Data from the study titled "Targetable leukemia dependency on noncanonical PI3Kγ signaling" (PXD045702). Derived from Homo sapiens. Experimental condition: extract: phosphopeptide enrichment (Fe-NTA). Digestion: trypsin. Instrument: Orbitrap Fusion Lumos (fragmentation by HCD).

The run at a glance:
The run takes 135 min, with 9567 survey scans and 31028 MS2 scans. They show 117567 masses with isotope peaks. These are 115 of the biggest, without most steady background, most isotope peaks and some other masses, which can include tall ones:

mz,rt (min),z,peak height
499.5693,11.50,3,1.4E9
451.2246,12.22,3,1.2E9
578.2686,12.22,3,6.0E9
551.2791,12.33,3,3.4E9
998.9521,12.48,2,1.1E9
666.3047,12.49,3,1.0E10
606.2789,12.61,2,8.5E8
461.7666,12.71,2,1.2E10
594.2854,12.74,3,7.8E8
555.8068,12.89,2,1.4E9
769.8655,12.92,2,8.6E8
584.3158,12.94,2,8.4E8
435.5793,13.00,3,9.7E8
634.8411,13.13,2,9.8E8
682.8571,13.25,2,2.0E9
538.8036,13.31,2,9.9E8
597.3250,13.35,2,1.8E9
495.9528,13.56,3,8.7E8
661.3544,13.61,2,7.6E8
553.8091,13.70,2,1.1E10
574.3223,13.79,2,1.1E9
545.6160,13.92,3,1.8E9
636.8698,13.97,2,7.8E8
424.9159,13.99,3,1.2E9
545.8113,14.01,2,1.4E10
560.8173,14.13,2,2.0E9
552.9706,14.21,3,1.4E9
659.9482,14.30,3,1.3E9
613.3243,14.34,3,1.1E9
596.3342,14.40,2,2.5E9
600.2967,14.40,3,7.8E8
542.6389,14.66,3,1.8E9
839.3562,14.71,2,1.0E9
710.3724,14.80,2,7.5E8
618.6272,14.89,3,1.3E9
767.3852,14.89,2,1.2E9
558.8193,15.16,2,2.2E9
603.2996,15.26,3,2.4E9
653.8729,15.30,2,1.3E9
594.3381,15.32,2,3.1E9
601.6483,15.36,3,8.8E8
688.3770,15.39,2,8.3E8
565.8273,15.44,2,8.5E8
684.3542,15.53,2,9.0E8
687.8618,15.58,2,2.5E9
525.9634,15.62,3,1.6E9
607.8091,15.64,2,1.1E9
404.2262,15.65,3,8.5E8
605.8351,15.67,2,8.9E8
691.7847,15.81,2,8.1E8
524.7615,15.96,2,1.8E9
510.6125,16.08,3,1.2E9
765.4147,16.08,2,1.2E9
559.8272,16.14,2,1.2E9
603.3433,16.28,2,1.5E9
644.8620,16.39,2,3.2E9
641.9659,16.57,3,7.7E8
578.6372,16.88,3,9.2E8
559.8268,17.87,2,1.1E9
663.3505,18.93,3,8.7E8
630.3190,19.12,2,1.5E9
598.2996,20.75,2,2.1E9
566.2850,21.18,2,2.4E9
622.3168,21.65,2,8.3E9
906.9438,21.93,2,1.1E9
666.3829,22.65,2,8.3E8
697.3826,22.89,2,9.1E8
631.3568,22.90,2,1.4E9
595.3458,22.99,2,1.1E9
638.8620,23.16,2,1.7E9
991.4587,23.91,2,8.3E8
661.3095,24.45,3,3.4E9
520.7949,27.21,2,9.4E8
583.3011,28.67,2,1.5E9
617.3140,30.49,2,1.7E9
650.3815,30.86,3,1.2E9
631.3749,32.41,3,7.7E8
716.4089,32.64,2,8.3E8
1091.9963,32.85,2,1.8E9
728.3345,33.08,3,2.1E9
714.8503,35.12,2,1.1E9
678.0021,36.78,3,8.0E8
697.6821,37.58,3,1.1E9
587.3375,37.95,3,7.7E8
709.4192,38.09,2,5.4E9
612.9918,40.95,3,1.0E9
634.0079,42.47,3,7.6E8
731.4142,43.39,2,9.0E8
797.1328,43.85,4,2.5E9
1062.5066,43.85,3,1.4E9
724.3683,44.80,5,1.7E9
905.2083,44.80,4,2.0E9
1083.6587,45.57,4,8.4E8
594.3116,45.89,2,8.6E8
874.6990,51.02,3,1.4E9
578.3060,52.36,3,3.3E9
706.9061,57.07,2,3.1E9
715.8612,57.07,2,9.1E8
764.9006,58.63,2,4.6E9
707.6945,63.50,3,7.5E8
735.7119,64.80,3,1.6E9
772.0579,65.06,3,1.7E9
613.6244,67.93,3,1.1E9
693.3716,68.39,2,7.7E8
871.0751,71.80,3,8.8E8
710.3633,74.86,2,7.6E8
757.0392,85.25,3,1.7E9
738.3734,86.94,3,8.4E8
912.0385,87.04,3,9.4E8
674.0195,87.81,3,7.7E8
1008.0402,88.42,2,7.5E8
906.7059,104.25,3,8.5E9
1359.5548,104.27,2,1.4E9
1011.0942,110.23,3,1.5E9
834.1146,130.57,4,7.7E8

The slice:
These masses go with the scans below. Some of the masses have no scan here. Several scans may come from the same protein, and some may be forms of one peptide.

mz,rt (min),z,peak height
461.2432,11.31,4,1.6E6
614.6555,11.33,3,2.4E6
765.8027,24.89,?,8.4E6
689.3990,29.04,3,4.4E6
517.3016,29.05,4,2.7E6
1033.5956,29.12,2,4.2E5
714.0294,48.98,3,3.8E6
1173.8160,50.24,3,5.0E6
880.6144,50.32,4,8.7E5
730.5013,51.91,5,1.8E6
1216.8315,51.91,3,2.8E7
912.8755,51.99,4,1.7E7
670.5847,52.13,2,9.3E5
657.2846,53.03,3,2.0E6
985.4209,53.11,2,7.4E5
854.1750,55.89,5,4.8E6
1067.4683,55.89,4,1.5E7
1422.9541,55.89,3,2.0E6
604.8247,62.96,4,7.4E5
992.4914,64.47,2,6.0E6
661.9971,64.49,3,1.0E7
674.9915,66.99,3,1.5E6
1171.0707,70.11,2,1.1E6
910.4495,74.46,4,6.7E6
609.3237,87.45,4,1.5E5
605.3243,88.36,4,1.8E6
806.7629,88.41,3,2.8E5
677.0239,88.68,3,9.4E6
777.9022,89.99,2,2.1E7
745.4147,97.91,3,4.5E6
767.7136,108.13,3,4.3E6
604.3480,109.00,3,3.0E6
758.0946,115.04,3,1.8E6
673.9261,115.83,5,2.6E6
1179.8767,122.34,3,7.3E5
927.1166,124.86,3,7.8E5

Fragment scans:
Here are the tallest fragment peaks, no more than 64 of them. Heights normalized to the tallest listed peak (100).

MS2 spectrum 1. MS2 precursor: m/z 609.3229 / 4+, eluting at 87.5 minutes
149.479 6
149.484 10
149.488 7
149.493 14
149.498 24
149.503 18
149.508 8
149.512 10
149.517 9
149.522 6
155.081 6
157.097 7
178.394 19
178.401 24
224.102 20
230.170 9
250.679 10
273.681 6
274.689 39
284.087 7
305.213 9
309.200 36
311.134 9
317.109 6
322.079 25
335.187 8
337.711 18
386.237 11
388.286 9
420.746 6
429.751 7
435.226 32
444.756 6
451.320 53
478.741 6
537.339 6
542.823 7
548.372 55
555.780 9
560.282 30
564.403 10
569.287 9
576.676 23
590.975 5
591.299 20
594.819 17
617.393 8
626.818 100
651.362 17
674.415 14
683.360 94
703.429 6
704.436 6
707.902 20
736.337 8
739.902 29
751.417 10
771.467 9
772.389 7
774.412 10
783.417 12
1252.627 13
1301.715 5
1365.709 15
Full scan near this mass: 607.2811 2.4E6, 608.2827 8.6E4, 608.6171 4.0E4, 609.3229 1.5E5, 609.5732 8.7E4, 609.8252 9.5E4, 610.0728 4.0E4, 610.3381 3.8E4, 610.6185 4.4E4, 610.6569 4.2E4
Fragment annotation: 451.32 y1 +K[TMTpro] | 548.37 y2 +P | 274.69 y2^2+ | 772.39 y4 +GS[Phospho] | 435.23 y5^2+ +P | 478.74 y6^2+ +S | 555.78 b6^2+ | 591.30 b7^2+ +A | 1252.63 b8 +A | 626.82 b8^2+ | 1365.71 b9 +L | 683.36 b9^2+ | 739.90 b10^2+ +L | 783.42 b11^2+ +S | 617.39 y3-H3PO4 | 309.20 y3-H3PO4^2+ | 674.42 y4-H3PO4 | 337.71 y4-H3PO4^2+ | 771.47 y5-H3PO4 | 386.24 y5-H3PO4^2+ | 429.75 y6-H3PO4^2+ | 1301.72 b9-CH4SO | 774.41 b11-H2O^2+ | 155.08 int(PG) | 322.08 int(PGS[Phospho]) | 305.21 whole tag
Best match: [TMTpro]-RPM[Oxidation]EFEAALLSPGS[Phospho]PK[TMTpro]
Conf.: confident, 99%
Alternative assignments: -
Protein: Akirin-1 (AKIRIN1, Q9H9L7)

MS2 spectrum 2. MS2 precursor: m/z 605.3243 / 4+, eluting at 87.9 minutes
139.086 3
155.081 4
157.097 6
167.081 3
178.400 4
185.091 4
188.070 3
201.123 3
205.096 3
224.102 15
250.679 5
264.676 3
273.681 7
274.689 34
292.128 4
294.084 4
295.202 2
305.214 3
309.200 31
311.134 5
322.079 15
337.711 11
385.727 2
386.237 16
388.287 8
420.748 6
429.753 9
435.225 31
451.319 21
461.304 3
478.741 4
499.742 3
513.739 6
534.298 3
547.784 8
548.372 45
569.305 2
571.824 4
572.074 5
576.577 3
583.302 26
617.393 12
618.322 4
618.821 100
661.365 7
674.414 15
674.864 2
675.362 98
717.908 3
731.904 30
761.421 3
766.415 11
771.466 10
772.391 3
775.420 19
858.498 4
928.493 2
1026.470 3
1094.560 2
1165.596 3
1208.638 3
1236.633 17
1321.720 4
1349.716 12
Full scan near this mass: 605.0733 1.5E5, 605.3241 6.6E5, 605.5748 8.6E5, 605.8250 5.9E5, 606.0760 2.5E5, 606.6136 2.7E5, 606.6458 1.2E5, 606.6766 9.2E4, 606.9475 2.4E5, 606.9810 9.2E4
Against scan 1, the neutral mass is about 15.99 Da lighter. Recurring here: scan 1's y1, y2, y2^2+, y4, y5^2+ and y6^2+. Moved by the same mass, divided by the ion's charge: that scan's b6^2+ to 547.78, b7^2+ to 583.30, b8 to 1236.63, b8^2+ to 618.82, b9 to 1349.72.
Fragment annotation: 451.32 y1 +K[TMTpro] | 548.37 y2 +P | 274.69 y2^2+ | 772.39 y4 +GS[Phospho] | 435.23 y5^2+ +P | 478.74 y6^2+ +S | 1094.56 b6 | 547.78 b6^2+ | 1165.60 b7 +A | 583.30 b7^2+ | 1236.63 b8 +A | 618.82 b8^2+ | 1349.72 b9 +L | 675.36 b9^2+ | 731.90 b10^2+ +L | 775.42 b11^2+ +S | 617.39 y3-H3PO4 | 309.20 y3-H3PO4^2+ | 674.41 y4-H3PO4 | 337.71 y4-H3PO4^2+ | 771.47 y5-H3PO4 | 386.24 y5-H3PO4^2+ | 858.50 y6-H3PO4 | 429.75 y6-H3PO4^2+ | 766.42 b11-H2O^2+ | 1208.64 a8 | 1321.72 a9 | 155.08 int(PG) | 157.10 int(SP-CO) | 167.08 int(SP-H2O) | 185.09 int(SP) | 201.12 int(LS) | 322.08 int(PGS[Phospho]) | 305.21 whole tag
Best match: [TMTpro]-RPMEFEAALLSPGS[Phospho]PK[TMTpro]
Conf.: confident, 99%
Alternative assignments: -
Protein: Akirin-1 (AKIRIN1, Q9H9L7)

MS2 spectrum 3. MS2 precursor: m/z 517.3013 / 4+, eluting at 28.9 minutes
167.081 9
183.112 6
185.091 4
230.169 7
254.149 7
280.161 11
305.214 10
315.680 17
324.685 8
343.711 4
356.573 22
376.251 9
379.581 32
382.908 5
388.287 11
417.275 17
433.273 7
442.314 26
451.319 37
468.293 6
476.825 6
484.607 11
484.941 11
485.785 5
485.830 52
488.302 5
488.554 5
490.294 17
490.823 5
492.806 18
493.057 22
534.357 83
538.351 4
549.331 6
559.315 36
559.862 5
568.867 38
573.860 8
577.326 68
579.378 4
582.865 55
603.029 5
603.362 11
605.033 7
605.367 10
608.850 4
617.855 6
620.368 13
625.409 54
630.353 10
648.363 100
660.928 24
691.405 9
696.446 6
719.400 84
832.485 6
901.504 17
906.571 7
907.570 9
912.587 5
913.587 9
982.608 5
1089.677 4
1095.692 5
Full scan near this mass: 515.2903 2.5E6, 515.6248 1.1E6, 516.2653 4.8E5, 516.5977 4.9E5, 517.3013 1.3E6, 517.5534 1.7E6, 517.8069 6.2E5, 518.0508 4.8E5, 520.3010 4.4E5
Fragment annotation: 451.32 y1 +K[TMTpro] | 442.31 y2^2+ +K[TMTpro] | 485.83 y3^2+ +S | 534.36 y4^2+ +P | 356.57 y4^3+ | 617.86 y5^2+ +S[Phospho] | 376.25 b1 +[TMTpro]-A | 433.27 b2 +G | 490.29 b3 +G | 577.33 b4 +S | 648.36 b5 +A | 719.40 b6 +A | 832.49 b7 +L | 476.83 y3-H2O^2+ | 568.87 y5-H3PO4^2+ | 608.85 y5-H2O^2+ | 625.41 y6-H3PO4^2+ | 660.93 y7-H3PO4^2+ | 696.45 y8-H3PO4^2+ | 559.32 b4-H2O | 630.35 b5-H2O | 901.50 b8-H3PO4 | 549.33 a4 | 620.37 a5 | 691.41 a6 | 492.81 precursor-H3PO4^4+ | 167.08 int(PS-H2O) | 185.09 int(PS) | 305.21 whole tag | 493.06 precursor-H3PO4^4+ isotope
Best match: [TMTpro]-AGGSAALS[Phospho]PSK[TMTpro]K[TMTpro]
Conf.: confident, 98%
Alternative assignments: -
Protein: Histone H1.10 (H1-10, Q92522)

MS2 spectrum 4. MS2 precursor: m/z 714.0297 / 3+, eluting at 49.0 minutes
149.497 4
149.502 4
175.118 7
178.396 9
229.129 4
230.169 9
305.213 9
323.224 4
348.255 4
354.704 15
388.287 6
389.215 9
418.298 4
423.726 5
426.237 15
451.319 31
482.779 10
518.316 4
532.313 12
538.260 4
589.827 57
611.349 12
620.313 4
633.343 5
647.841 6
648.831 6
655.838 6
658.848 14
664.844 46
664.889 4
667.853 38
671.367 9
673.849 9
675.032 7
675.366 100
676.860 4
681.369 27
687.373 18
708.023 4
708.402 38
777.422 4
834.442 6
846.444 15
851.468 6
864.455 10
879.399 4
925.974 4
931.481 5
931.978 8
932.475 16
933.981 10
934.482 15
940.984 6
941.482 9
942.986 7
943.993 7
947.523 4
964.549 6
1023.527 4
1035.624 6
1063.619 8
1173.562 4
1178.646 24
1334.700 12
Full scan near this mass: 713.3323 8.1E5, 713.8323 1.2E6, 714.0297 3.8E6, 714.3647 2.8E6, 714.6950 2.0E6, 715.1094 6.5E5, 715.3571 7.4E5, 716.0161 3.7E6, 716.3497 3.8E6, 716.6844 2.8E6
Fragment annotation: 451.32 y1 +K[TMTpro] | 611.35 y2 +C[Carbamidomethyl] | 708.40 y3 +P | 354.70 y3^2+ | 851.47 b4 | 426.24 b4^2+ | 964.55 b5 +L | 482.78 b5^2+ | 1063.62 b6 +V | 532.31 b6^2+ | 1178.65 b7 +D | 589.83 b7^2+ | 633.34 b8^2+ +S | 777.42 y4-H3PO4 | 389.22 y4-H3PO4^2+ | 864.46 y5-H3PO4 | 834.44 b4-NH3 | 947.52 b5-NH3 | 1334.70 b9-H3PO4 | 667.85 b9-H3PO4^2+ | 1035.62 a6 | 681.37 precursor-H3PO4^3+ | 708.02 precursor-H2O^3+ | 305.21 whole tag
Best match: [TMTpro]-RNFELVDSS[Phospho]PC[Carbamidomethyl]K[TMTpro]
Conf.: confident, 99%
Alternative assignments: -
Protein: Serine/threonine-protein kinase greatwall (MASTL, Q96GX5)

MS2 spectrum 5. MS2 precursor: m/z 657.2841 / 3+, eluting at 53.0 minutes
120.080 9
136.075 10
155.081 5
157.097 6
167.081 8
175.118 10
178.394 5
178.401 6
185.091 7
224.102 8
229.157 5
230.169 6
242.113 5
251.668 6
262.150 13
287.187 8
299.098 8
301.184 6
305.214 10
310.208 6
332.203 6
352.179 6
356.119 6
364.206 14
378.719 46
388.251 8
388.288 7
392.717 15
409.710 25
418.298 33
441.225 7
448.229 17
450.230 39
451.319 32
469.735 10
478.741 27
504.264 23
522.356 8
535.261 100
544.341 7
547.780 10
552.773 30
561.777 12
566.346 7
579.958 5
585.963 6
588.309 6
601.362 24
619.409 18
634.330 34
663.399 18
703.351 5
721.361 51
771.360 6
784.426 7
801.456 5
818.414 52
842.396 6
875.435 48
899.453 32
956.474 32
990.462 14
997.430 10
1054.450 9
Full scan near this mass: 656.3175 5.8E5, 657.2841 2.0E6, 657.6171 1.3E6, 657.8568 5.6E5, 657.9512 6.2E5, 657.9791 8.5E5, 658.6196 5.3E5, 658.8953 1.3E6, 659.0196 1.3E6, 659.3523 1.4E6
Fragment annotation: 175.12 y1 +R | 262.15 y2 +S | 448.23 y3 +W | 535.26 y4 +S | 634.33 y5 +V | 721.36 y6 +S | 818.41 y7 +P | 409.71 y7^2+ | 875.44 y8 +G | 990.46 y9 +D | 418.30 b1 +[TMTpro]-L | 703.35 y6-H2O | 352.18 y6-H2O^2+ | 544.34 b3-H3PO4 | 601.36 b4-H3PO4 | 997.43 b8-H3PO4 | 1054.45 b9-H3PO4 | 155.08 int(GP) | 157.10 int(PS-CO) | 167.08 int(PS-H2O) | 185.09 int(PS) | 224.10 int(GPS-H2O) | 242.11 int(GPS) | 305.21 whole tag
Best match: [TMTpro]-LGS[Phospho]GGS[Phospho]GDGPSVSWSR
Conf.: confident, 99%
Alternative assignments: -
Protein: Centrosomal protein CCDC61 (CCDC61, Q9Y6R9)

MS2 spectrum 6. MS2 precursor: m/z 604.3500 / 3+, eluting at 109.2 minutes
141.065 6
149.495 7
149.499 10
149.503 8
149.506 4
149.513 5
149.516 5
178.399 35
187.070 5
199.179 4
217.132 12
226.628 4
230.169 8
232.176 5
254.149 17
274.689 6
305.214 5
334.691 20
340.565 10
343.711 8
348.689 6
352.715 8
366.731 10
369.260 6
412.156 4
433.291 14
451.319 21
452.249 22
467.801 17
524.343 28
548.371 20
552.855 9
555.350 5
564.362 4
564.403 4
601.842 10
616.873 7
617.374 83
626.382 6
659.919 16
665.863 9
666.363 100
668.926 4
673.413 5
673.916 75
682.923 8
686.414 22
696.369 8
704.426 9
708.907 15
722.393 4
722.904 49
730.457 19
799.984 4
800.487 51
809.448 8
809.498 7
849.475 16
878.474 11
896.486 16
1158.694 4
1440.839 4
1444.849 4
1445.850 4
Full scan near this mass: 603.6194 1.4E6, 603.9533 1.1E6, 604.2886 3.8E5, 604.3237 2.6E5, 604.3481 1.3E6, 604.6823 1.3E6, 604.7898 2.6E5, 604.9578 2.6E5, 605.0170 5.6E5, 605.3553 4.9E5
Fragment annotation: nothing assigned
Best match: none found

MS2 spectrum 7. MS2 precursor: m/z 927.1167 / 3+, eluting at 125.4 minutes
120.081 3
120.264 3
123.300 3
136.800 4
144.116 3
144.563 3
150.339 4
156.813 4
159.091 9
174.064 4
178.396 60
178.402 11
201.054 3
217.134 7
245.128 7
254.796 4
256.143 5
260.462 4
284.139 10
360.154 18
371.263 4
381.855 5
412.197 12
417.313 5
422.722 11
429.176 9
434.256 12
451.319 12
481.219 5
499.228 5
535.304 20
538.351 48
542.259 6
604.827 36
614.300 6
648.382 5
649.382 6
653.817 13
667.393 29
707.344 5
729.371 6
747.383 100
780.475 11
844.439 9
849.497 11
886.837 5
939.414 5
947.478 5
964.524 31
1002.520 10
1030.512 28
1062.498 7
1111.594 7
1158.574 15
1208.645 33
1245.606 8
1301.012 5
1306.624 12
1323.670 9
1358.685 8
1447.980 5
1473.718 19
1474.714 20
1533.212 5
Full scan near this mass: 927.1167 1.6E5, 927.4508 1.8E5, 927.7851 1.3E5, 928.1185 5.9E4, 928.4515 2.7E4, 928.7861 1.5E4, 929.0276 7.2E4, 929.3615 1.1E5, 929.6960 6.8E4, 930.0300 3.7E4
Fragment annotation: 451.32 y1 +K[TMTpro] | 538.35 y2 +S | 667.39 y3 +E | 780.48 y4 +L | 947.48 y5 +S[Phospho] | 1062.50 y6 +D | 1306.62 y8 +PF | 653.82 y8^2+ | 434.26 b1 +[TMTpro]-E | 535.30 b2 +T | 747.38 b4 +PD | 844.44 b5 +P | 1030.51 b6 +W | 1158.57 b7 +Q | 1245.61 b8 +S | 1358.69 b9 +L | 1473.72 b10 +D | 649.38 y3-H2O | 849.50 y5-H3PO4 | 964.52 y6-H3PO4 | 1111.59 y7-H3PO4 | 1208.65 y8-H3PO4 | 604.83 y8-H3PO4^2+ | 1323.67 y9-H3PO4 | 729.37 b4-H2O | 1002.52 a6 | 217.13 int(PF-CO) | 245.13 int(PF) | 256.14 int(PW-CO) | 284.14 int(PW) | 360.15 int(DPF) | 412.20 int(PWQ) | 499.23 int(PWQS) | 120.08 F immonium | 159.09 W immonium | 1474.71 b10 isotope
Best match: [TMTpro]-ETPDPWQSLDPFDS[Phospho]LESK[TMTpro]
Conf.: confident, 99%
Alternative assignments: -
Protein: Condensin-2 complex subunit H2 (NCAPH2, Q6IBW4)

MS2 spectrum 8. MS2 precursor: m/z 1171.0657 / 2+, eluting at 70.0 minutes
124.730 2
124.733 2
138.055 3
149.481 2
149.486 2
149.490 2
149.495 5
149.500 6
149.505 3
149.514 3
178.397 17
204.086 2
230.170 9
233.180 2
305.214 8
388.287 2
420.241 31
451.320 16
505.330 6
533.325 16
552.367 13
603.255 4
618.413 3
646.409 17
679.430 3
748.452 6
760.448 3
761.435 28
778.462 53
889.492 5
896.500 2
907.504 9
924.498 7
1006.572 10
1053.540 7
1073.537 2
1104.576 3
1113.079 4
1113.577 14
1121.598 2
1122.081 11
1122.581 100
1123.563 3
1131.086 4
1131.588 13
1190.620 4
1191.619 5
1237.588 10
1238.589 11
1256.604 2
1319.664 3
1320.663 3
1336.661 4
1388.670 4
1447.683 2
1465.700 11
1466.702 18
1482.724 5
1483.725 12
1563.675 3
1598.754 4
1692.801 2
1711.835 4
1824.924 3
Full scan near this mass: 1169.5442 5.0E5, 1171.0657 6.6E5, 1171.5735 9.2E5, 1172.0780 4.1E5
Fragment annotation: 451.32 y1 +K[TMTpro] | 552.37 y2 +T | 778.46 y4 +PE | 907.50 y5 +E | 1006.57 y6 +V | 1121.60 y7 +D | 420.24 b1 +[TMTpro]-D | 533.33 b2 +I | 646.41 b3 +I | 761.44 b4 +D | 924.50 b5 +Y | 1053.54 b6 +E | 1563.68 b10 | 760.45 y4-H2O | 889.49 y5-H2O | 1104.58 y7-NH3 | 1190.62 y8-H3PO4 | 1319.66 y9-H3PO4 | 1482.72 y10-H3PO4 | 1237.59 b8-H3PO4 | 1336.66 b9-H3PO4 | 1465.70 b10-H3PO4 | 505.33 a2 | 618.41 a3 | 896.50 a5 | 1122.08 precursor-H3PO4^2+ | 305.21 whole tag | 1191.62 y8-H3PO4 isotope | 1238.59 b8-H3PO4 isotope | 1320.66 y9-H3PO4 isotope | 1466.70 b10-H3PO4 isotope
Best match: [TMTpro]-DIIDYES[Phospho]DVEPETK[TMTpro]
Conf.: confident, 99%
Alternative assignments: -
Protein: DNA annealing helicase and endonuclease ZRANB3 (ZRANB3, Q5FWF4)

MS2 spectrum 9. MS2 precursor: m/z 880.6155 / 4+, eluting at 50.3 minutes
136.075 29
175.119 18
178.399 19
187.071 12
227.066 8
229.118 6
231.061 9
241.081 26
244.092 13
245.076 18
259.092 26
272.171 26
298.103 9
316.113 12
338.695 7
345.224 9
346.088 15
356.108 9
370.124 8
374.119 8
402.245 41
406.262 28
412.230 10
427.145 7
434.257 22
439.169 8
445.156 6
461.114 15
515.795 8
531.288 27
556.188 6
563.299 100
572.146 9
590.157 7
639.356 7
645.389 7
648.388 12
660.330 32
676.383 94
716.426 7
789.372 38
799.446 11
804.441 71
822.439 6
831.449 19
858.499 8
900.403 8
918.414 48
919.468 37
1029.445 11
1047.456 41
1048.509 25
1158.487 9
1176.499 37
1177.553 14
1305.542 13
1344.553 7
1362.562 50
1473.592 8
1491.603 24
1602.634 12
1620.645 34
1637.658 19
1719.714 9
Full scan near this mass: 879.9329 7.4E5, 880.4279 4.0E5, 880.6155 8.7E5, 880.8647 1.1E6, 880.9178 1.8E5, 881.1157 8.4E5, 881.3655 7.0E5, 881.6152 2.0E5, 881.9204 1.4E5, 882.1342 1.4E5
Fragment annotation: 175.12 y1 +R | 345.22 y3 +GL | 402.25 y4 +G | 531.29 y5 +E | 660.33 y6 +E | 789.37 y7 +E | 918.41 y8 +E | 1047.46 y9 +E | 1176.50 y10 +E | 1305.54 y11 +E | 1491.60 y13 +GE | 1620.65 y14 +E | 434.26 b1 +[TMTpro]-E | 919.47 b5 | 1048.51 b6 +E | 900.40 y8-H2O | 1029.45 y9-H2O | 1158.49 y10-H2O | 1473.59 y13-H2O | 1602.63 y14-H2O | 406.26 a1 | 187.07 int(EG) | 227.07 int(DE-H2O) | 229.12 int(VE) | 231.06 int(DD) | 241.08 int(EE-H2O) | 244.09 int(QD) | 245.08 int(DE) | 259.09 int(EE) | 298.10 int(EEG-H2O) | 316.11 int(EEG) | 346.09 int(DDD) | 356.11 int(DEE-H2O) | 374.12 int(DEE) | 445.16 int(EEGE) | 461.11 int(DDDD) | 136.08 Y immonium
Best match: [TMTpro]-EIQDEEDDDDYVEEGEEEEEEEEGGLR
Conf.: confident, 98%
Alternative assignments: -
Protein: Acidic leucine-rich nuclear phosphoprotein 32 family member E (ANP32E, Q9BTT0)

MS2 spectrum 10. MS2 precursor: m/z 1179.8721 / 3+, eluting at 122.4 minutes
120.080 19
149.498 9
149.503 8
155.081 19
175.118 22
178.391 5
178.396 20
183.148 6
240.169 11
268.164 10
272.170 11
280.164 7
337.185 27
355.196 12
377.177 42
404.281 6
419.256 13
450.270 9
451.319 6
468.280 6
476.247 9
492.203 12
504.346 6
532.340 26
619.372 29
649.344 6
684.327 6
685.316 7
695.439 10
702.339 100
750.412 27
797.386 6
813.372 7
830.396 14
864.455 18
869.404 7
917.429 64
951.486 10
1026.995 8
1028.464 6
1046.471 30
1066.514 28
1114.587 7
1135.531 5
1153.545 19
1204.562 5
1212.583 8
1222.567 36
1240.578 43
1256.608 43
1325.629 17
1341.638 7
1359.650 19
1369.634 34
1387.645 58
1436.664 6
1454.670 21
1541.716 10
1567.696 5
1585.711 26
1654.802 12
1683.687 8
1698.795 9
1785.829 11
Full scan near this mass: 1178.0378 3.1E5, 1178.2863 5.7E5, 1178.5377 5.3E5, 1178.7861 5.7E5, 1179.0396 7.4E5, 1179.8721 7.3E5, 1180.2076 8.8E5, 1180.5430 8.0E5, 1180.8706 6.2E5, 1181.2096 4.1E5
Fragment annotation: 175.12 y1 +R | 377.18 y3 +SD | 492.20 y4 +D | 702.34 y6 +PL | 830.40 y7 +Q | 917.43 y8 +S | 1046.47 y9 +E | 1256.61 y11 +PL | 1683.69 y14 +MES[Phospho] | 419.26 b1 +[TMTpro]-N | 532.34 b2 +I | 619.37 b3 +S | 750.41 b4 +M | 864.46 b5 +N | 951.49 b6 +S | 1066.51 b7 +D | 1153.55 b8 +S | 1240.58 b9 +S | 1387.65 b10 +F | 1541.72 b12 +PG | 1654.80 b13 +I | 684.33 y6-H2O | 685.32 y6-NH3 | 813.37 y7-NH3 | 1028.46 y9-H2O | 1325.63 y12-H3PO4 | 1454.67 y13-H3PO4 | 1585.71 y14-H3PO4 | 1698.80 y15-H3PO4 | 1785.83 y16-H3PO4 | 1027.00 y19-H3PO4^2+ | 1135.53 b8-H2O | 1222.57 b9-H2O | 1369.63 b10-H2O | 504.35 a2 | 1212.58 a9 | 1359.65 a10 | 155.08 int(PG) | 268.16 int(PGI) | 355.20 int(PGIS) | 468.28 int(PGISI) | 120.08 F immonium
Best match: [TMTpro]-NISMNSDSSFPGISIMES[Phospho]PLESQPLDSDR
Conf.: confident, 99%
Alternative assignments: -
Protein: Serine/threonine-protein kinase greatwall (MASTL, Q96GX5)

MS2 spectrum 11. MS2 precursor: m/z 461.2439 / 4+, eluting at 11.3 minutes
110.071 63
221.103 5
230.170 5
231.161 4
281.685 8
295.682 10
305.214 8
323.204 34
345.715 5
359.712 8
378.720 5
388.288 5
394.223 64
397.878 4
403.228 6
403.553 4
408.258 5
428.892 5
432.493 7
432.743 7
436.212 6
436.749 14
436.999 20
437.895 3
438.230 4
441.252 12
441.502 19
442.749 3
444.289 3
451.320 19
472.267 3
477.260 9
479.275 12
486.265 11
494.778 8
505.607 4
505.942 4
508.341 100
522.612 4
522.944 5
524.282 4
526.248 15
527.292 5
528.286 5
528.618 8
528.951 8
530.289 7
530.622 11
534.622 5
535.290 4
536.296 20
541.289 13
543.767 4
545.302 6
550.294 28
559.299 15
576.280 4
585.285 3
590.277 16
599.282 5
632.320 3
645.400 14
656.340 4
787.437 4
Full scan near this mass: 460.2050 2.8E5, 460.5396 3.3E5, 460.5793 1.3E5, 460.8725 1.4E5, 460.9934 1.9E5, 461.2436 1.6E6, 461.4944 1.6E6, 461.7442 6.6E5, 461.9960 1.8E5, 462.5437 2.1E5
Fragment annotation: 451.32 y1 +K[TMTpro] | 508.34 y2 +G | 645.40 y3 +H | 323.20 y3^2+ | 479.28 y6^2+ +PSQ | 231.16 b1^2+ +[TMTpro]-R | 295.68 b2^2+ +E | 359.71 b3^2+ +Q | 599.28 b7^2+ | 378.72 y4-NH3^2+ | 787.44 b4-H3PO4 | 394.22 b4-H3PO4^2+ | 442.75 b5-H3PO4^2+ | 486.27 b6-H3PO4^2+ | 526.25 b6-H2O^2+ | 550.29 b7-H3PO4^2+ | 590.28 b7-H2O^2+ | 436.75 precursor-H3PO4^4+ | 110.07 H immonium | 305.21 whole tag | 437.00 precursor-H3PO4^4+ isotope
Best match: [TMTpro]-REQS[Phospho]PSQHGK[TMTpro]
Conf.: confident, 99%
Alternative assignments: -
Protein: Calmodulin-regulated spectrin-associated protein 1 (CAMSAP1, Q5T5Y3)

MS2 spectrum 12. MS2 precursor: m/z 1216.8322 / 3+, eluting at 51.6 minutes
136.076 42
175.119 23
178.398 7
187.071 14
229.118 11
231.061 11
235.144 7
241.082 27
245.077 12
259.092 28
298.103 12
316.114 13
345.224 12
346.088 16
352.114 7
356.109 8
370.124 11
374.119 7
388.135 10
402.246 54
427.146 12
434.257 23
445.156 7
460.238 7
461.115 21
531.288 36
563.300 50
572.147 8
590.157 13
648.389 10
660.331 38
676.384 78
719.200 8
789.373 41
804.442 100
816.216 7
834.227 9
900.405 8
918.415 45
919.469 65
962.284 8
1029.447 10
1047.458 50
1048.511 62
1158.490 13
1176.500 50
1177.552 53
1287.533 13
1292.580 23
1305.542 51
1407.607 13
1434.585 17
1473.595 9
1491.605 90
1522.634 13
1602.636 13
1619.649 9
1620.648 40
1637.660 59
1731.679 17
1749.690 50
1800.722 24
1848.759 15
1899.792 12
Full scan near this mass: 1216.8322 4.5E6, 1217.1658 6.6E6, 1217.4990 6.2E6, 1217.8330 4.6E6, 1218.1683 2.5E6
Relative to scan 9, the neutral mass is about 129.04 Da heavier. Recurring here: that scan's y6, y7, y8, y9, y10, y11, y13 and y14. Moved by the same mass: that scan's b5 to 1048.51 (b6 here), b6 to 1177.55 (b7 here).
Fragment annotation: 175.12 y1 +R | 345.22 y3 +GL | 402.25 y4 +G | 531.29 y5 +E | 660.33 y6 +E | 789.37 y7 +E | 918.42 y8 +E | 1047.46 y9 +E | 1176.50 y10 +E | 1305.54 y11 +E | 1434.59 y12 +E | 1491.61 y13 +G | 1620.65 y14 +E | 1749.69 y15 +E | 1848.76 y16 +V | 434.26 b1 +[TMTpro]-E | 563.30 b2 +E | 676.38 b3 +I | 804.44 b4 +Q | 919.47 b5 +D | 1048.51 b6 +E | 1177.55 b7 +E | 1292.58 b8 +D | 1407.61 b9 +D | 1522.63 b10 +D | 1637.66 b11 +D | 1800.72 b12 +Y | 1899.79 b13 +V | 900.41 y8-H2O | 1029.45 y9-H2O | 1158.49 y10-H2O | 1287.53 y11-H2O | 1473.60 y13-H2O | 1602.64 y14-H2O | 1731.68 y15-H2O | 1619.65 b11-H2O | 648.39 a3 | 187.07 int(EG) | 229.12 int(VE) | 231.06 int(DD) | 241.08 int(EE-H2O) | 245.08 int(DE) | 259.09 int(EE) | 298.10 int(EEG-H2O) | 316.11 int(EEG) | 346.09 int(DDD) | 356.11 int(DEE-H2O) | 370.12 int(EEE-H2O) | 374.12 int(DEE) | 388.14 int(EEE) | 445.16 int(EEGE) | 461.12 int(DDDD) | 136.08 Y immonium
Best match: [TMTpro]-EEIQDEEDDDDYVEEGEEEEEEEEGGLR
Conf.: confident, 99%
Alternative assignments: -
Protein: Acidic leucine-rich nuclear phosphoprotein 32 family member E (ANP32E, Q9BTT0)

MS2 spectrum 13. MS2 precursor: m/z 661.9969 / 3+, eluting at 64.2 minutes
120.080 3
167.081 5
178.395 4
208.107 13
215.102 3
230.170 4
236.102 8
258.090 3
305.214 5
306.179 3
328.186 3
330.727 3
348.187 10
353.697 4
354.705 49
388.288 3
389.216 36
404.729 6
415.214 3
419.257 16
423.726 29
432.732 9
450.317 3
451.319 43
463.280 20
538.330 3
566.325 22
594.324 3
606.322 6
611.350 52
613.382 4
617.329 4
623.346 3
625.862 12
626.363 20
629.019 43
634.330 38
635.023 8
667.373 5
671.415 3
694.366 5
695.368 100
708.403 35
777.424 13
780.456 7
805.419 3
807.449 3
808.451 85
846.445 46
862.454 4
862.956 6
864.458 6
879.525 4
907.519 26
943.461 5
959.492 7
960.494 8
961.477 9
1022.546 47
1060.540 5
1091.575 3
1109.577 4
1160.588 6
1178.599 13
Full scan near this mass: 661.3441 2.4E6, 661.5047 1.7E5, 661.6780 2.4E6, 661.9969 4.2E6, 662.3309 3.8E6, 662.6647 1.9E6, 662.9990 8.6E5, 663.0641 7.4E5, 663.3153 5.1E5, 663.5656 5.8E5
Compared with scan 4, this peptide measures about 156.10 Da lighter. The peaks in common include scan 4's y1, y2, y3 and y3^2+. Moved by the same mass: scan 4's b4 to 695.37 (b3 here), b5 to 808.45 (b4 here), b6 to 907.52 (b5 here), b7 to 1022.55 (b6 here).
Fragment annotation: 451.32 y1 +K[TMTpro] | 611.35 y2 +C[Carbamidomethyl] | 306.18 y2^2+ | 708.40 y3 +P | 354.71 y3^2+ | 419.26 b1 +[TMTpro]-N | 566.33 b2 +F | 695.37 b3 +E | 808.45 b4 +L | 907.52 b5 +V | 1022.55 b6 +D | 1109.58 b7 +S | 594.32 y2-NH3 | 777.42 y4-H3PO4 | 389.22 y4-H3PO4^2+ | 864.46 y5-H3PO4 | 432.73 y5-H3PO4^2+ | 1091.58 b7-H2O | 1178.60 b8-H3PO4 | 538.33 a2 | 667.37 a3 | 780.46 a4 | 879.53 a5 | 215.10 int(VD) | 258.09 int(PC[Carbamidomethyl]) | 328.19 int(LVD) | 120.08 F immonium | 305.21 whole tag
Best match: [TMTpro]-NFELVDSS[Phospho]PC[Carbamidomethyl]K[TMTpro]
Conf.: confident, 99%
Alternative assignments: -
Protein: Serine/threonine-protein kinase greatwall (MASTL, Q96GX5)

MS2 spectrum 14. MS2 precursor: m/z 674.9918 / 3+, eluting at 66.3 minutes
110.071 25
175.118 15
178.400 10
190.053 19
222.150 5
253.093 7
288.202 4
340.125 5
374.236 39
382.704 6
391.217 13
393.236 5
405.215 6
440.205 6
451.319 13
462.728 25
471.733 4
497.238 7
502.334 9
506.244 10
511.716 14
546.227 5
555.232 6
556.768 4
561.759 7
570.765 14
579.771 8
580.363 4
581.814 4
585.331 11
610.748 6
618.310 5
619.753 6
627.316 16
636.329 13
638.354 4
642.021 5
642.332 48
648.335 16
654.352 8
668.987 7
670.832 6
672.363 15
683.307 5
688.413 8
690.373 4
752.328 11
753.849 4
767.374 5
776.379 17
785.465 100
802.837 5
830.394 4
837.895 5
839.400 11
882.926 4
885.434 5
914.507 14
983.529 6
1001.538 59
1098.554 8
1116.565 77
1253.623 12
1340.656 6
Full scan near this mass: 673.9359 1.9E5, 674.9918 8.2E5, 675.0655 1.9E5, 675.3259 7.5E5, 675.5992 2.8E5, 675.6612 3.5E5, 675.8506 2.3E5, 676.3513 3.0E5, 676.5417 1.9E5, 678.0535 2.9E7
Fragment annotation: 175.12 y1 +R | 288.20 y2 +L | 502.33 y4 +TL | 688.41 y5 +W | 785.47 y6 +P | 393.24 y6^2+ | 914.51 y7 +E | 1001.54 y8 +S | 1116.57 y9 +D | 1253.62 y10 +H | 627.32 y10^2+ | 1340.66 y11 +S | 670.83 y11^2+ | 776.38 y13^2+ +PN | 683.31 b3 +[TMTpro]-S[Phospho]PN | 511.72 b6^2+ +SHD | 555.23 b7^2+ +S | 619.75 b8^2+ +E | 983.53 y8-H2O | 1098.55 y9-H2O | 618.31 y10-H2O^2+ | 767.37 y13-H2O^2+ | 585.33 b3-H3PO4 | 672.36 b4-H3PO4 | 752.33 b4-H2O | 405.22 b5-H3PO4^2+ | 462.73 b6-H3PO4^2+ | 506.24 b7-H3PO4^2+ | 546.23 b7-H2O^2+ | 570.77 b8-H3PO4^2+ | 610.75 b8-H2O^2+ | 802.84 b11-H2O^2+ | 642.33 precursor-H3PO4^3+ | 668.99 precursor-H2O^3+ | 253.09 int(HD) | 340.13 int(SHD) | 110.07 H immonium
Best match: [TMTpro]-S[Phospho]PNSHDSEPWTLLR
Conf.: confident, 99%
Alternative assignments: -
Protein: Calmodulin-regulated spectrin-associated protein 1 (CAMSAP1, Q5T5Y3)

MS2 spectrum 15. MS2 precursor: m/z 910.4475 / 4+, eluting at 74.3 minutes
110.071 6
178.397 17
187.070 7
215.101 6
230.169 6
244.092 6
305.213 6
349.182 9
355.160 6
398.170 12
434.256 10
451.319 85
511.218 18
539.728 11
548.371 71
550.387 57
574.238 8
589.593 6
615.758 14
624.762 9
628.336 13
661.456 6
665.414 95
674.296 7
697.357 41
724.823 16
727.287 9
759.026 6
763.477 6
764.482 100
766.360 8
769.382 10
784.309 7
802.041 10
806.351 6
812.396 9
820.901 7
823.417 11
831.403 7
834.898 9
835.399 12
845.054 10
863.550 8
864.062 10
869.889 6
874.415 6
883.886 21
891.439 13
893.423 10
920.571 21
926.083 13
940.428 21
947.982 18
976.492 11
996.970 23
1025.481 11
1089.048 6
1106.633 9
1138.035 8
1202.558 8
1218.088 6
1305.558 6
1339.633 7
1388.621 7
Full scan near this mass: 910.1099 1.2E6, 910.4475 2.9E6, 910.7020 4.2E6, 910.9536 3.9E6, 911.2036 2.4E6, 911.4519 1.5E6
Fragment annotation: 451.32 y1 +K[TMTpro] | 550.39 y2 +V | 665.41 y3 +D | 764.48 y4 +V | 863.55 y5 +V | 920.57 y6 +G | 1106.63 y8 +GE | 434.26 b1 +[TMTpro]-E | 628.34 b3 +GH | 398.17 b4^2+ +S[Phospho] | 511.22 b6^2+ +PE | 539.73 b7^2+ +G | 883.89 b13^2+ | 589.59 b13^3+ | 940.43 b14^2+ +L | 996.97 b15^2+ +L | 1025.48 b16^2+ +G | 1138.04 b18^2+ +PQ | 759.03 b18^3+ | 1202.56 b19^2+ +E | 802.04 b19^3+ | 845.05 b20^3+ +E | 864.06 b21^3+ +G | 1388.62 b23^2+ +EG | 926.08 b23^3+ | 697.36 b4-H3PO4 | 349.18 b4-H3PO4^2+ | 574.24 b8-H2O^2+ | 624.76 b9-H2O^2+ | 674.30 b10-H2O^2+ | 724.82 b11-H2O^2+ | 806.35 b12-H2O^2+ | 834.90 b13-H3PO4^2+ | 891.44 b14-H3PO4^2+ | 947.98 b15-H3PO4^2+ | 976.49 b16-H3PO4^2+ | 1089.05 b18-H3PO4^2+ | 1218.09 b20-H3PO4^2+ | 1339.63 b23-H3PO4^2+ | 187.07 int(EG) | 215.10 int(VD) | 244.09 int(GEG) | 355.16 int(PQE) | 110.07 H immonium | 305.21 whole tag | 835.40 b13-H3PO4^2+ isotope
Best match: [TMTpro]-EGHS[Phospho]PEGSTVTYHLLGPQEEGEGVVDVK[TMTpro]
Conf.: fairly confident, 90%
Alternative assignments: -
Protein: Peroxisomal membrane protein PEX14 (PEX14, O75381)

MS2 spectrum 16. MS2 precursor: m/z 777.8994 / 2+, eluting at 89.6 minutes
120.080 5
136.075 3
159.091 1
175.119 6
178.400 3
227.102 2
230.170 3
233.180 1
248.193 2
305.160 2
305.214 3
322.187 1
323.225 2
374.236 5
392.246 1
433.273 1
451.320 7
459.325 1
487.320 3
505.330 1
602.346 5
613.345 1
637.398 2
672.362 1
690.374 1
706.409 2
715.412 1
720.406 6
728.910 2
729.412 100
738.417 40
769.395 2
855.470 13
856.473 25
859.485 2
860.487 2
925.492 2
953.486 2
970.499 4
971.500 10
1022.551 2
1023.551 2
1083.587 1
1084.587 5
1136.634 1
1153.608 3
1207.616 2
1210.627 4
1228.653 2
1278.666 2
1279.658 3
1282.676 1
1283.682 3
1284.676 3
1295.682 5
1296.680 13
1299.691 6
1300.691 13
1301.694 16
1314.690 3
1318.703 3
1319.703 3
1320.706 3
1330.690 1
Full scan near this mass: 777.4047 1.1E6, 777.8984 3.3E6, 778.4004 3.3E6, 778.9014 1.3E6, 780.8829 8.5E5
Fragment annotation: nothing assigned
Best match: no confident match

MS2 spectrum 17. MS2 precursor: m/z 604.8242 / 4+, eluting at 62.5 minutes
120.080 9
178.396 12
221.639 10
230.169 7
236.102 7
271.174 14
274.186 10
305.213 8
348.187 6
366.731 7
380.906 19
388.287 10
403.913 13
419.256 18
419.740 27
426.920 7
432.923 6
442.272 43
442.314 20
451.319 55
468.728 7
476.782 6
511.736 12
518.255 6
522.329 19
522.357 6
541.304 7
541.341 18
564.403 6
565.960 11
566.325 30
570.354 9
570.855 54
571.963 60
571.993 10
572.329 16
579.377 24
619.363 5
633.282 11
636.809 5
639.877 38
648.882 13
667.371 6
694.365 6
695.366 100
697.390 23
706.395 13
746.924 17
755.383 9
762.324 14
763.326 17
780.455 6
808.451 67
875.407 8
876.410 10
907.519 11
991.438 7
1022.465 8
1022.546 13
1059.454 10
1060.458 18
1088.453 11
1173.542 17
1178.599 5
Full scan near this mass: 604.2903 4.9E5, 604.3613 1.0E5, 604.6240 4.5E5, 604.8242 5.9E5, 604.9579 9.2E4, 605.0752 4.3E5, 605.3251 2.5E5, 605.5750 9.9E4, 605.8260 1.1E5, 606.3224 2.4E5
Relative to scan 13, this peptide measures about 432.30 Da heavier. Recurring here: scan 13's b1, b2, b3, b4, b5, b6 and y1. Moved by the same mass, divided by the ion's charge: that scan's y2^2+ to 522.33 (y3^2+ here), y3^2+ to 570.86 (y4^2+ here).
Fragment annotation: 451.32 y1 +K[TMTpro] | 442.31 y2^2+ +K[TMTpro] | 522.33 y3^2+ +C[Carbamidomethyl] | 570.86 y4^2+ +P | 380.91 y4^3+ | 755.38 y7^2+ +DSS[Phospho] | 419.26 b1 +[TMTpro]-N | 566.33 b2 +F | 695.37 b3 +E | 808.45 b4 +L | 907.52 b5 +V | 1022.55 b6 +D | 648.88 y6-H3PO4^2+ | 706.40 y7-H3PO4^2+ | 1178.60 b8-H3PO4 | 667.37 a3 | 780.46 a4 | 120.08 F immonium | 305.21 whole tag
Best match: [TMTpro]-NFELVDSS[Phospho]PC[Carbamidomethyl]K[TMTpro]K[TMTpro]
Conf.: fairly confident, 85%
Alternative assignments: [TMTpro]-NFELVDS[Phospho]SPC[Carbamidomethyl]K[TMTpro]K[TMTpro] (doubtful, 15%)
Too few site-determining ions to place the modification firmly.
Protein: Serine/threonine-protein kinase greatwall (MASTL, Q96GX5)

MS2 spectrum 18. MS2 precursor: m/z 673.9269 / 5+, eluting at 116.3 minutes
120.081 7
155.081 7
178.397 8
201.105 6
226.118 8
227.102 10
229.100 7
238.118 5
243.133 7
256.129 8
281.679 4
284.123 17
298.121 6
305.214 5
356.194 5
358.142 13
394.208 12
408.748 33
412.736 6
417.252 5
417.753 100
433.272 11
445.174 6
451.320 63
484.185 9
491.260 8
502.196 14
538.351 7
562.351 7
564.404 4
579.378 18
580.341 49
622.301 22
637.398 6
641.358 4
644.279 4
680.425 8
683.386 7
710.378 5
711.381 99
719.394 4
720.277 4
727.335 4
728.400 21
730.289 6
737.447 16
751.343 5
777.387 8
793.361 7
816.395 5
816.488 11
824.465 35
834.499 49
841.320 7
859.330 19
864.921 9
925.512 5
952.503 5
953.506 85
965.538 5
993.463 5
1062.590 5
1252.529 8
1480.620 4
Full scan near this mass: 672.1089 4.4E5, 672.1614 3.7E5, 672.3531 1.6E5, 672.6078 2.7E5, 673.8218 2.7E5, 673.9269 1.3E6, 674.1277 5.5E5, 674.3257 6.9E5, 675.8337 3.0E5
Fragment annotation: 451.32 y1 +K[TMTpro] | 579.38 y2 +Q | 680.43 y3 +T | 737.45 y4 +G | 834.50 y5 +P | 417.75 y5^2+ | 965.54 y6 +M | 1062.59 y7 +P | 777.39 y12^2+ | 433.27 b2 +[TMTpro]-GA | 580.34 b3 +F | 711.38 b4 +M | 824.47 b5 +L | 953.51 b6 +E | 562.35 y2-NH3 | 281.68 y2-NH3^2+ | 816.49 y5-H2O | 408.75 y5-H2O^2+ | 728.40 y12-H3PO4^2+ | 683.39 a4 | 925.51 a6 | 155.08 int(PG) | 201.11 int(PM-CO) | 226.12 int(PAG) | 227.10 int(EP) | 229.10 int(PM) | 238.12 int(PGT-H2O) | 243.13 int(LE) | 256.13 int(PGT) | 284.12 int(PEG) | 358.14 int(PME) | 445.17 int(SPME) | 502.20 int(PEGMS) | 120.08 F immonium | 305.21 whole tag
Best match: [TMTpro]-GAFMLEPEGMSPMEPAGVS[Phospho]PMPGTQK[TMTpro] via the M+1 peak
Conf.: fairly confident, 95%
Alternative assignments: -
Protein: Condensin-2 complex subunit H2 (NCAPH2, Q6IBW4)

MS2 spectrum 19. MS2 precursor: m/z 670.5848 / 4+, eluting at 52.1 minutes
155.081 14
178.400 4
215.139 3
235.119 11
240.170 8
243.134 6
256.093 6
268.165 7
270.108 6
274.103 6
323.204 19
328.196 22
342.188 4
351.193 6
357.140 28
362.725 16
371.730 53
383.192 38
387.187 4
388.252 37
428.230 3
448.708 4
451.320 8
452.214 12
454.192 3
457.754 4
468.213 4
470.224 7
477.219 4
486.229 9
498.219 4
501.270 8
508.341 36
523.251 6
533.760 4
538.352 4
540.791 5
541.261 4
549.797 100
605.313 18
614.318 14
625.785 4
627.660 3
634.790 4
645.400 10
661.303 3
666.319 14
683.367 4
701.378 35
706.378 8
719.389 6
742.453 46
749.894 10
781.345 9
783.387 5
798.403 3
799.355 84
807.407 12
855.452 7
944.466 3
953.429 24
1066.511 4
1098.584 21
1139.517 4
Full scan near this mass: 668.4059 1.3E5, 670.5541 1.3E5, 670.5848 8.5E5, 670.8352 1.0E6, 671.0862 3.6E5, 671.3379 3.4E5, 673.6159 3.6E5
Fragment annotation: 451.32 y1 +K[TMTpro] | 508.34 y2 +G | 645.40 y3 +H | 323.20 y3^2+ | 742.45 y4 +P | 371.73 y4^2+ | 457.75 y6^2+ +GD | 501.27 y7^2+ +S | 1098.58 y8 +P | 549.80 y8^2+ | 614.32 y9^2+ +E | 706.38 y11^2+ +AL | 749.89 y12^2+ +S | 807.41 y13^2+ +D | 627.66 y16^3+ +PGL | 486.23 b1 +[TMTpro]-T[Phospho] | 799.36 b4 +PTD | 953.43 b6 +PG | 1066.51 b7 +L | 540.79 y8-H2O^2+ | 605.31 y9-H2O^2+ | 798.40 y13-H2O^2+ | 701.38 b4-H3PO4 | 781.35 b4-H2O | 855.45 b6-H3PO4 | 155.08 int(PG) | 215.14 int(LE-CO) | 235.12 int(PH) | 243.13 int(LE) | 256.09 int(DSA-H2O) | 268.17 int(PGL) | 270.11 int(DPG) | 274.10 int(DSA) | 357.14 int(PSGD) | 383.19 int(DPGL) | 387.19 int(LDSA) | 454.19 int(PSGDP) | 470.22 int(PGLDS) | 541.26 int(PGLDSA)
Best match: [TMTpro]-T[Phospho]PTDPGLDSALEPSGDPHGK[TMTpro]
Conf.: confident, 99%
Alternative assignments: -
Protein: Calmodulin-regulated spectrin-associated protein 1 (CAMSAP1, Q5T5Y3)

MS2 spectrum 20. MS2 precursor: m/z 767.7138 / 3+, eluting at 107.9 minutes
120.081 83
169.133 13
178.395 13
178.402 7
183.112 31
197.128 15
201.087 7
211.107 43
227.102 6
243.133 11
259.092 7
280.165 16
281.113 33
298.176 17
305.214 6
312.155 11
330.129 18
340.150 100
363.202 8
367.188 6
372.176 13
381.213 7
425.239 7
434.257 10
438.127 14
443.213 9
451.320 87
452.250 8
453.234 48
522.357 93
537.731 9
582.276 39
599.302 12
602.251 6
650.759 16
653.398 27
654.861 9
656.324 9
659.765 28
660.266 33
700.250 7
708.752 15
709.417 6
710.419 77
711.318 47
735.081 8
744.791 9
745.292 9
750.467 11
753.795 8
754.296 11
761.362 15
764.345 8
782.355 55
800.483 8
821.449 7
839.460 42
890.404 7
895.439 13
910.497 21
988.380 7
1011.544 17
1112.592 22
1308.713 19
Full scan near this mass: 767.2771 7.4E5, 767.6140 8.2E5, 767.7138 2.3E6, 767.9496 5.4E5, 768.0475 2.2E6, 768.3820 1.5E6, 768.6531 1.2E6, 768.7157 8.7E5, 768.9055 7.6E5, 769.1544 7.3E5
Fragment annotation: 451.32 y1 +K[TMTpro] | 522.36 y2 +A | 653.40 y3 +M | 710.42 y4 +G | 839.46 y5 +E | 910.50 y6 +A | 1011.54 y7 +T | 1112.59 y8 +T | 1308.71 y10 +PV | 654.86 y10^2+ | 438.13 b3 +[Acetyl]-S[Phospho]VE | 821.45 y5-H2O | 211.11 b2-H3PO4 | 340.15 b3-H3PO4 | 453.23 b4-H3PO4 | 582.28 b5-H3PO4 | 711.32 b6-H3PO4 | 782.36 b7-H3PO4 | 895.44 b8-H3PO4 | 169.13 int(PV-CO) | 197.13 int(PV) | 201.09 int(EA) | 243.13 int(EL) | 259.09 int(EE) | 280.17 int(PVT-H2O) | 298.18 int(PVT) | 330.13 int(EEA) | 372.18 int(ELE) | 443.21 int(LEEA) | 599.30 int(PVTTAE) | 305.21 whole tag
Best match: [Acetyl]-S[Phospho]VELEEALPVTTAEGMAK[TMTpro]
Conf.: confident, 99%
Alternative assignments: -
Protein: Histone H1.10 (H1-10, Q92522)

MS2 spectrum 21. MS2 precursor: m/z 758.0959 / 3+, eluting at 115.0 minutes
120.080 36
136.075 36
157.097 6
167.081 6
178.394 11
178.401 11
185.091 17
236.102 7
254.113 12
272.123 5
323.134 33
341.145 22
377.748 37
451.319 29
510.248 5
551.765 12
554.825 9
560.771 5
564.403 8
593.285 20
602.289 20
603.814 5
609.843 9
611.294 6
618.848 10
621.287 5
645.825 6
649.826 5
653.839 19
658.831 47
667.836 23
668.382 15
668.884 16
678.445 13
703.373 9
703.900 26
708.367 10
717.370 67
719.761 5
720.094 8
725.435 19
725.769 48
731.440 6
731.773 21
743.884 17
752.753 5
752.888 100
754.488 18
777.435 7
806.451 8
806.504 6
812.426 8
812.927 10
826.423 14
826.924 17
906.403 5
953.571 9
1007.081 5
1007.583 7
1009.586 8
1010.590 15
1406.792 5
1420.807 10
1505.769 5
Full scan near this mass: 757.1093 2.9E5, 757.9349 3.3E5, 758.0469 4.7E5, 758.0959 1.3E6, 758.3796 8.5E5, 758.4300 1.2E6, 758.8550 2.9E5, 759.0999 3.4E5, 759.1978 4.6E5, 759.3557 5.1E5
Fragment annotation: 451.32 y1 +K[TMTpro] | 564.40 y2 +I | 678.45 y3 +N | 806.50 y4 +Q | 953.57 y5 +F | 1420.81 y9 | 603.81 b7^2+ | 754.49 b4-H3PO4 | 377.75 b4-H3PO4^2+ | 554.83 b7-H3PO4^2+ | 725.44 precursor-H3PO4^3+ | 120.08 F immonium | 725.77 precursor-H3PO4^3+ isotope
Best match: [TMTpro]-RLPT[Phospho]PEQIFQNIK[TMTpro]
Conf.: confident, 99%
Alternative assignments: -
Protein: Akirin-1 (AKIRIN1, Q9H9L7)

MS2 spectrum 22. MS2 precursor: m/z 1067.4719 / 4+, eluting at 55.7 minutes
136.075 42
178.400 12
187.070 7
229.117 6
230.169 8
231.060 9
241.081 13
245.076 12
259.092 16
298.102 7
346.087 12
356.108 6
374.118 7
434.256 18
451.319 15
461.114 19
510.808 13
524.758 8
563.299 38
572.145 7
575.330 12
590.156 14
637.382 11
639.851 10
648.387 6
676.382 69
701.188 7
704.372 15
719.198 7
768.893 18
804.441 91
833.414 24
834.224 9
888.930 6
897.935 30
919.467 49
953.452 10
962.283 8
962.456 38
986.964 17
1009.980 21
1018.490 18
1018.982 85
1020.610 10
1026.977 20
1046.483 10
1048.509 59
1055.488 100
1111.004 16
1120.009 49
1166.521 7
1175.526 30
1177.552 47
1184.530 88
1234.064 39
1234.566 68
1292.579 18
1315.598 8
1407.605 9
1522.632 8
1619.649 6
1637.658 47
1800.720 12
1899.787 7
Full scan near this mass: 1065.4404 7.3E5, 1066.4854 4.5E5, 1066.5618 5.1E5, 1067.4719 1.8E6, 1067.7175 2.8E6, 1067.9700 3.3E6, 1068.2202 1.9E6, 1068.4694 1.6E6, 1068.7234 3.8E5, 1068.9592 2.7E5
Against scan 12, this peptide measures about 618.38 Da heavier. Shared peaks include scan 12's b6, b7, b8, b9, b10, b11, b12 and b13. Moved by the same mass: that scan's y4 to 1020.61 (y7 here).
Fragment annotation: 451.32 y1 +K[TMTpro] | 637.38 y3 +GE | 1020.61 y7 | 510.81 y7^2+ | 575.33 y8^2+ +E | 639.85 y9^2+ +E | 704.37 y10^2+ +E | 768.89 y11^2+ +E | 833.41 y12^2+ +E | 897.94 y13^2+ +E | 962.46 y14^2+ +E | 1026.98 y15^2+ +E | 1055.49 y16^2+ +G | 1120.01 y17^2+ +E | 1184.53 y18^2+ +E | 1234.06 y19^2+ +V | 1315.60 y20^2+ +Y | 434.26 b1 +[TMTpro]-E | 563.30 b2 +E | 676.38 b3 +I | 804.44 b4 +Q | 919.47 b5 +D | 1048.51 b6 +E | 1177.55 b7 +E | 1292.58 b8 +D | 1407.61 b9 +D | 1522.63 b10 +D | 1637.66 b11 +D | 1800.72 b12 +Y | 1899.79 b13 +V | 888.93 y13-H2O^2+ | 953.45 y14-H2O^2+ | 1046.48 y16-H2O^2+ | 1111.00 y17-H2O^2+ | 1175.53 y18-H2O^2+ | 1619.65 b11-H2O | 648.39 a3 | 187.07 int(EG) | 229.12 int(VE) | 231.06 int(DD) | 241.08 int(EE-H2O) | 245.08 int(DE) | 259.09 int(EE) | 346.09 int(DDD) | 356.11 int(DEE-H2O) | 374.12 int(DEE) | 461.11 int(DDDD) | 136.08 Y immonium | 1234.57 y19^2+ isotope
Best match: [TMTpro]-EEIQDEEDDDDYVEEGEEEEEEEEGGLRGEK[TMTpro]
Conf.: confident, 99%
Alternative assignments: -
Protein: Acidic leucine-rich nuclear phosphoprotein 32 family member E (ANP32E, Q9BTT0)

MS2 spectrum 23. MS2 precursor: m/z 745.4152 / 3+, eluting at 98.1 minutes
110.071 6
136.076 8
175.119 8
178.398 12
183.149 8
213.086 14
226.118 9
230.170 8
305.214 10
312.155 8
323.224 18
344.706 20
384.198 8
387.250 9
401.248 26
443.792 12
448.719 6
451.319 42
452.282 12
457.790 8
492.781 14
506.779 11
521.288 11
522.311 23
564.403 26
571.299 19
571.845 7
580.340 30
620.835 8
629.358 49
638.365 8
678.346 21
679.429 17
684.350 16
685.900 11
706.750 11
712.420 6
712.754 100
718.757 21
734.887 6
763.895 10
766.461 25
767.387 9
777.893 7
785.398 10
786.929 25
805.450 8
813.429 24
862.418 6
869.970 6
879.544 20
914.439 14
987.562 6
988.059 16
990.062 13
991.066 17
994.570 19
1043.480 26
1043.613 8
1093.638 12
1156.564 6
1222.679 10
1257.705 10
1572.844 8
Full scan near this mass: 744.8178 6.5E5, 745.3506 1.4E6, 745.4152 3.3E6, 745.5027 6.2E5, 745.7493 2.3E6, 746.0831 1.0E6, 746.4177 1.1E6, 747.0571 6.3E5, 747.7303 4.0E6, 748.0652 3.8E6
Fragment annotation: 451.32 y1 +K[TMTpro] | 564.40 y2 +L | 679.43 y3 +D | 766.46 y4 +S | 879.54 y5 +L | 994.57 y6 +D | 1093.64 y7 +V | 1222.68 y8 +E | 506.78 b6^2+ | 571.30 b7^2+ +E | 620.84 b8^2+ +V | 678.35 b9^2+ +D | 734.89 b10^2+ +L | 344.71 b4-H3PO4^2+ | 401.25 b5-H3PO4^2+ | 457.79 b6-H3PO4^2+ | 1043.61 b7-H3PO4 | 522.31 b7-H3PO4^2+ | 571.85 b8-H3PO4^2+ | 1257.71 b9-H3PO4 | 629.36 b9-H3PO4^2+ | 685.90 b10-H3PO4^2+ | 1572.84 b12-H3PO4 | 786.93 b12-H3PO4^2+ | 712.75 precursor-H3PO4^3+ | 305.21 whole tag
Best match: [TMTpro]-SRAS[Phospho]LIEVDLSDLK[TMTpro]
Conf.: leaning, 70%
Alternative assignments: [TMTpro]-S[Phospho]RASLIEVDLSDLK[TMTpro] (doubtful, 30%)
Too few site-determining ions to place the modification firmly.
Protein: Calmodulin-regulated spectrin-associated protein 1 (CAMSAP1, Q5T5Y3)

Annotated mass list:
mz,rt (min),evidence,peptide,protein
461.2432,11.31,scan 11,[TMTpro]-REQS[Phospho]PSQHGK[TMTpro],CAMSAP1
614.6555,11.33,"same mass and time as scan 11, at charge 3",[TMTpro]-REQS[Phospho]PSQHGK[TMTpro],CAMSAP1
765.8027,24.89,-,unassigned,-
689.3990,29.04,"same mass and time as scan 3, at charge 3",[TMTpro]-AGGSAALS[Phospho]PSK[TMTpro]K[TMTpro],H1-10
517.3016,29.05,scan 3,[TMTpro]-AGGSAALS[Phospho]PSK[TMTpro]K[TMTpro],H1-10
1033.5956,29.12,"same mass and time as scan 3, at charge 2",[TMTpro]-AGGSAALS[Phospho]PSK[TMTpro]K[TMTpro],H1-10
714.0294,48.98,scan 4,[TMTpro]-RNFELVDSS[Phospho]PC[Carbamidomethyl]K[TMTpro],MASTL
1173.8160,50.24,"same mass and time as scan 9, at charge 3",[TMTpro]-EIQDEEDDDDYVEEGEEEEEEEEGGLR,ANP32E
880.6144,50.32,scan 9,[TMTpro]-EIQDEEDDDDYVEEGEEEEEEEEGGLR,ANP32E
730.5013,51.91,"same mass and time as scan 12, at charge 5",[TMTpro]-EEIQDEEDDDDYVEEGEEEEEEEEGGLR,ANP32E
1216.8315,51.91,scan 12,[TMTpro]-EEIQDEEDDDDYVEEGEEEEEEEEGGLR,ANP32E
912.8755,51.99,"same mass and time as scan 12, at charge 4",[TMTpro]-EEIQDEEDDDDYVEEGEEEEEEEEGGLR,ANP32E
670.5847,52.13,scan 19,[TMTpro]-T[Phospho]PTDPGLDSALEPSGDPHGK[TMTpro],CAMSAP1
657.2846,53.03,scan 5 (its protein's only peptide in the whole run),[TMTpro]-LGS[Phospho]GGS[Phospho]GDGPSVSWSR,CCDC61 (rests on one peptide)
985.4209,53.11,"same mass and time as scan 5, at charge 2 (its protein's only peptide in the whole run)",[TMTpro]-LGS[Phospho]GGS[Phospho]GDGPSVSWSR,CCDC61 (rests on one peptide)
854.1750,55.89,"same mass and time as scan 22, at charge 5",[TMTpro]-EEIQDEEDDDDYVEEGEEEEEEEEGGLRGEK[TMTpro],ANP32E
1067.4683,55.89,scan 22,[TMTpro]-EEIQDEEDDDDYVEEGEEEEEEEEGGLRGEK[TMTpro],ANP32E
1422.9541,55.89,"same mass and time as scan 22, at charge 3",[TMTpro]-EEIQDEEDDDDYVEEGEEEEEEEEGGLRGEK[TMTpro],ANP32E
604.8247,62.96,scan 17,[TMTpro]-NFELVDSS[Phospho]PC[Carbamidomethyl]K[TMTpro]K[TMTpro] (site uncertain),MASTL
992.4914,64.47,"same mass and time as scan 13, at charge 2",[TMTpro]-NFELVDSS[Phospho]PC[Carbamidomethyl]K[TMTpro],MASTL
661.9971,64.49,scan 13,[TMTpro]-NFELVDSS[Phospho]PC[Carbamidomethyl]K[TMTpro],MASTL
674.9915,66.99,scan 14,[TMTpro]-S[Phospho]PNSHDSEPWTLLR,CAMSAP1
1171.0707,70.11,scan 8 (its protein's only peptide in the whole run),[TMTpro]-DIIDYES[Phospho]DVEPETK[TMTpro],ZRANB3 (rests on one peptide)
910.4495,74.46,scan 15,[TMTpro]-EGHS[Phospho]PEGSTVTYHLLGPQEEGEGVVDVK[TMTpro],PEX14
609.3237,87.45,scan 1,[TMTpro]-RPM[Oxidation]EFEAALLSPGS[Phospho]PK[TMTpro],AKIRIN1
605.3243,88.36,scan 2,[TMTpro]-RPMEFEAALLSPGS[Phospho]PK[TMTpro],AKIRIN1
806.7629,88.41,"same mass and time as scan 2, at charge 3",[TMTpro]-RPMEFEAALLSPGS[Phospho]PK[TMTpro],AKIRIN1
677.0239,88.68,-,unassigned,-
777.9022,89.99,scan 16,unassigned,-
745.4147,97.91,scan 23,[TMTpro]-SRAS[Phospho]LIEVDLSDLK[TMTpro] (site uncertain),CAMSAP1
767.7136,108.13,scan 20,[Acetyl]-S[Phospho]VELEEALPVTTAEGMAK[TMTpro],H1-10
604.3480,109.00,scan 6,unassigned,-
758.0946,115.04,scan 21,[TMTpro]-RLPT[Phospho]PEQIFQNIK[TMTpro],AKIRIN1
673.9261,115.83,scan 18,[TMTpro]-GAFMLEPEGMSPMEPAGVS[Phospho]PMPGTQK[TMTpro] via the M+1 peak,NCAPH2
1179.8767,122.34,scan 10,[TMTpro]-NISMNSDSSFPGISIMES[Phospho]PLESQPLDSDR,MASTL
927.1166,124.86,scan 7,[TMTpro]-ETPDPWQSLDPFDS[Phospho]LESK[TMTpro],NCAPH2

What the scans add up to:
- Scans 1, 2 and 21: 2 peptides of Akirin-1 (AKIRIN1, Q9H9L7). These scans cover residues 9-24 and 69-81 of its 192 residues.
- Scans 3 and 20: 2 peptides of Histone H1.10 (H1-10, Q92522). These scans cover residues 2-19 and 24-35 of its 213 residues.
- Scans 4, 10, 13 and 17: 4 peptides of Serine/threonine-protein kinase greatwall (MASTL, Q96GX5). These scans cover residues 445-457 and 564-592 of its 879 residues.
- Scans 7 and 18: 2 peptides of Condensin-2 complex subunit H2 (NCAPH2, Q6IBW4). These scans cover residues 190-215 and 312-329 of its 605 residues.
- Scans 9, 12 and 22: 3 peptides of Acidic leucine-rich nuclear phosphoprotein 32 family member E (ANP32E, Q9BTT0). These scans cover residues 224-254 of its 268 residues.
- Scans 11, 14, 19 and 23: 4 peptides of Calmodulin-regulated spectrin-associated protein 1 (CAMSAP1, Q5T5Y3). These scans cover residues 722-735, 859-868, 1144-1163 and 1229-1242 of its 1602 residues.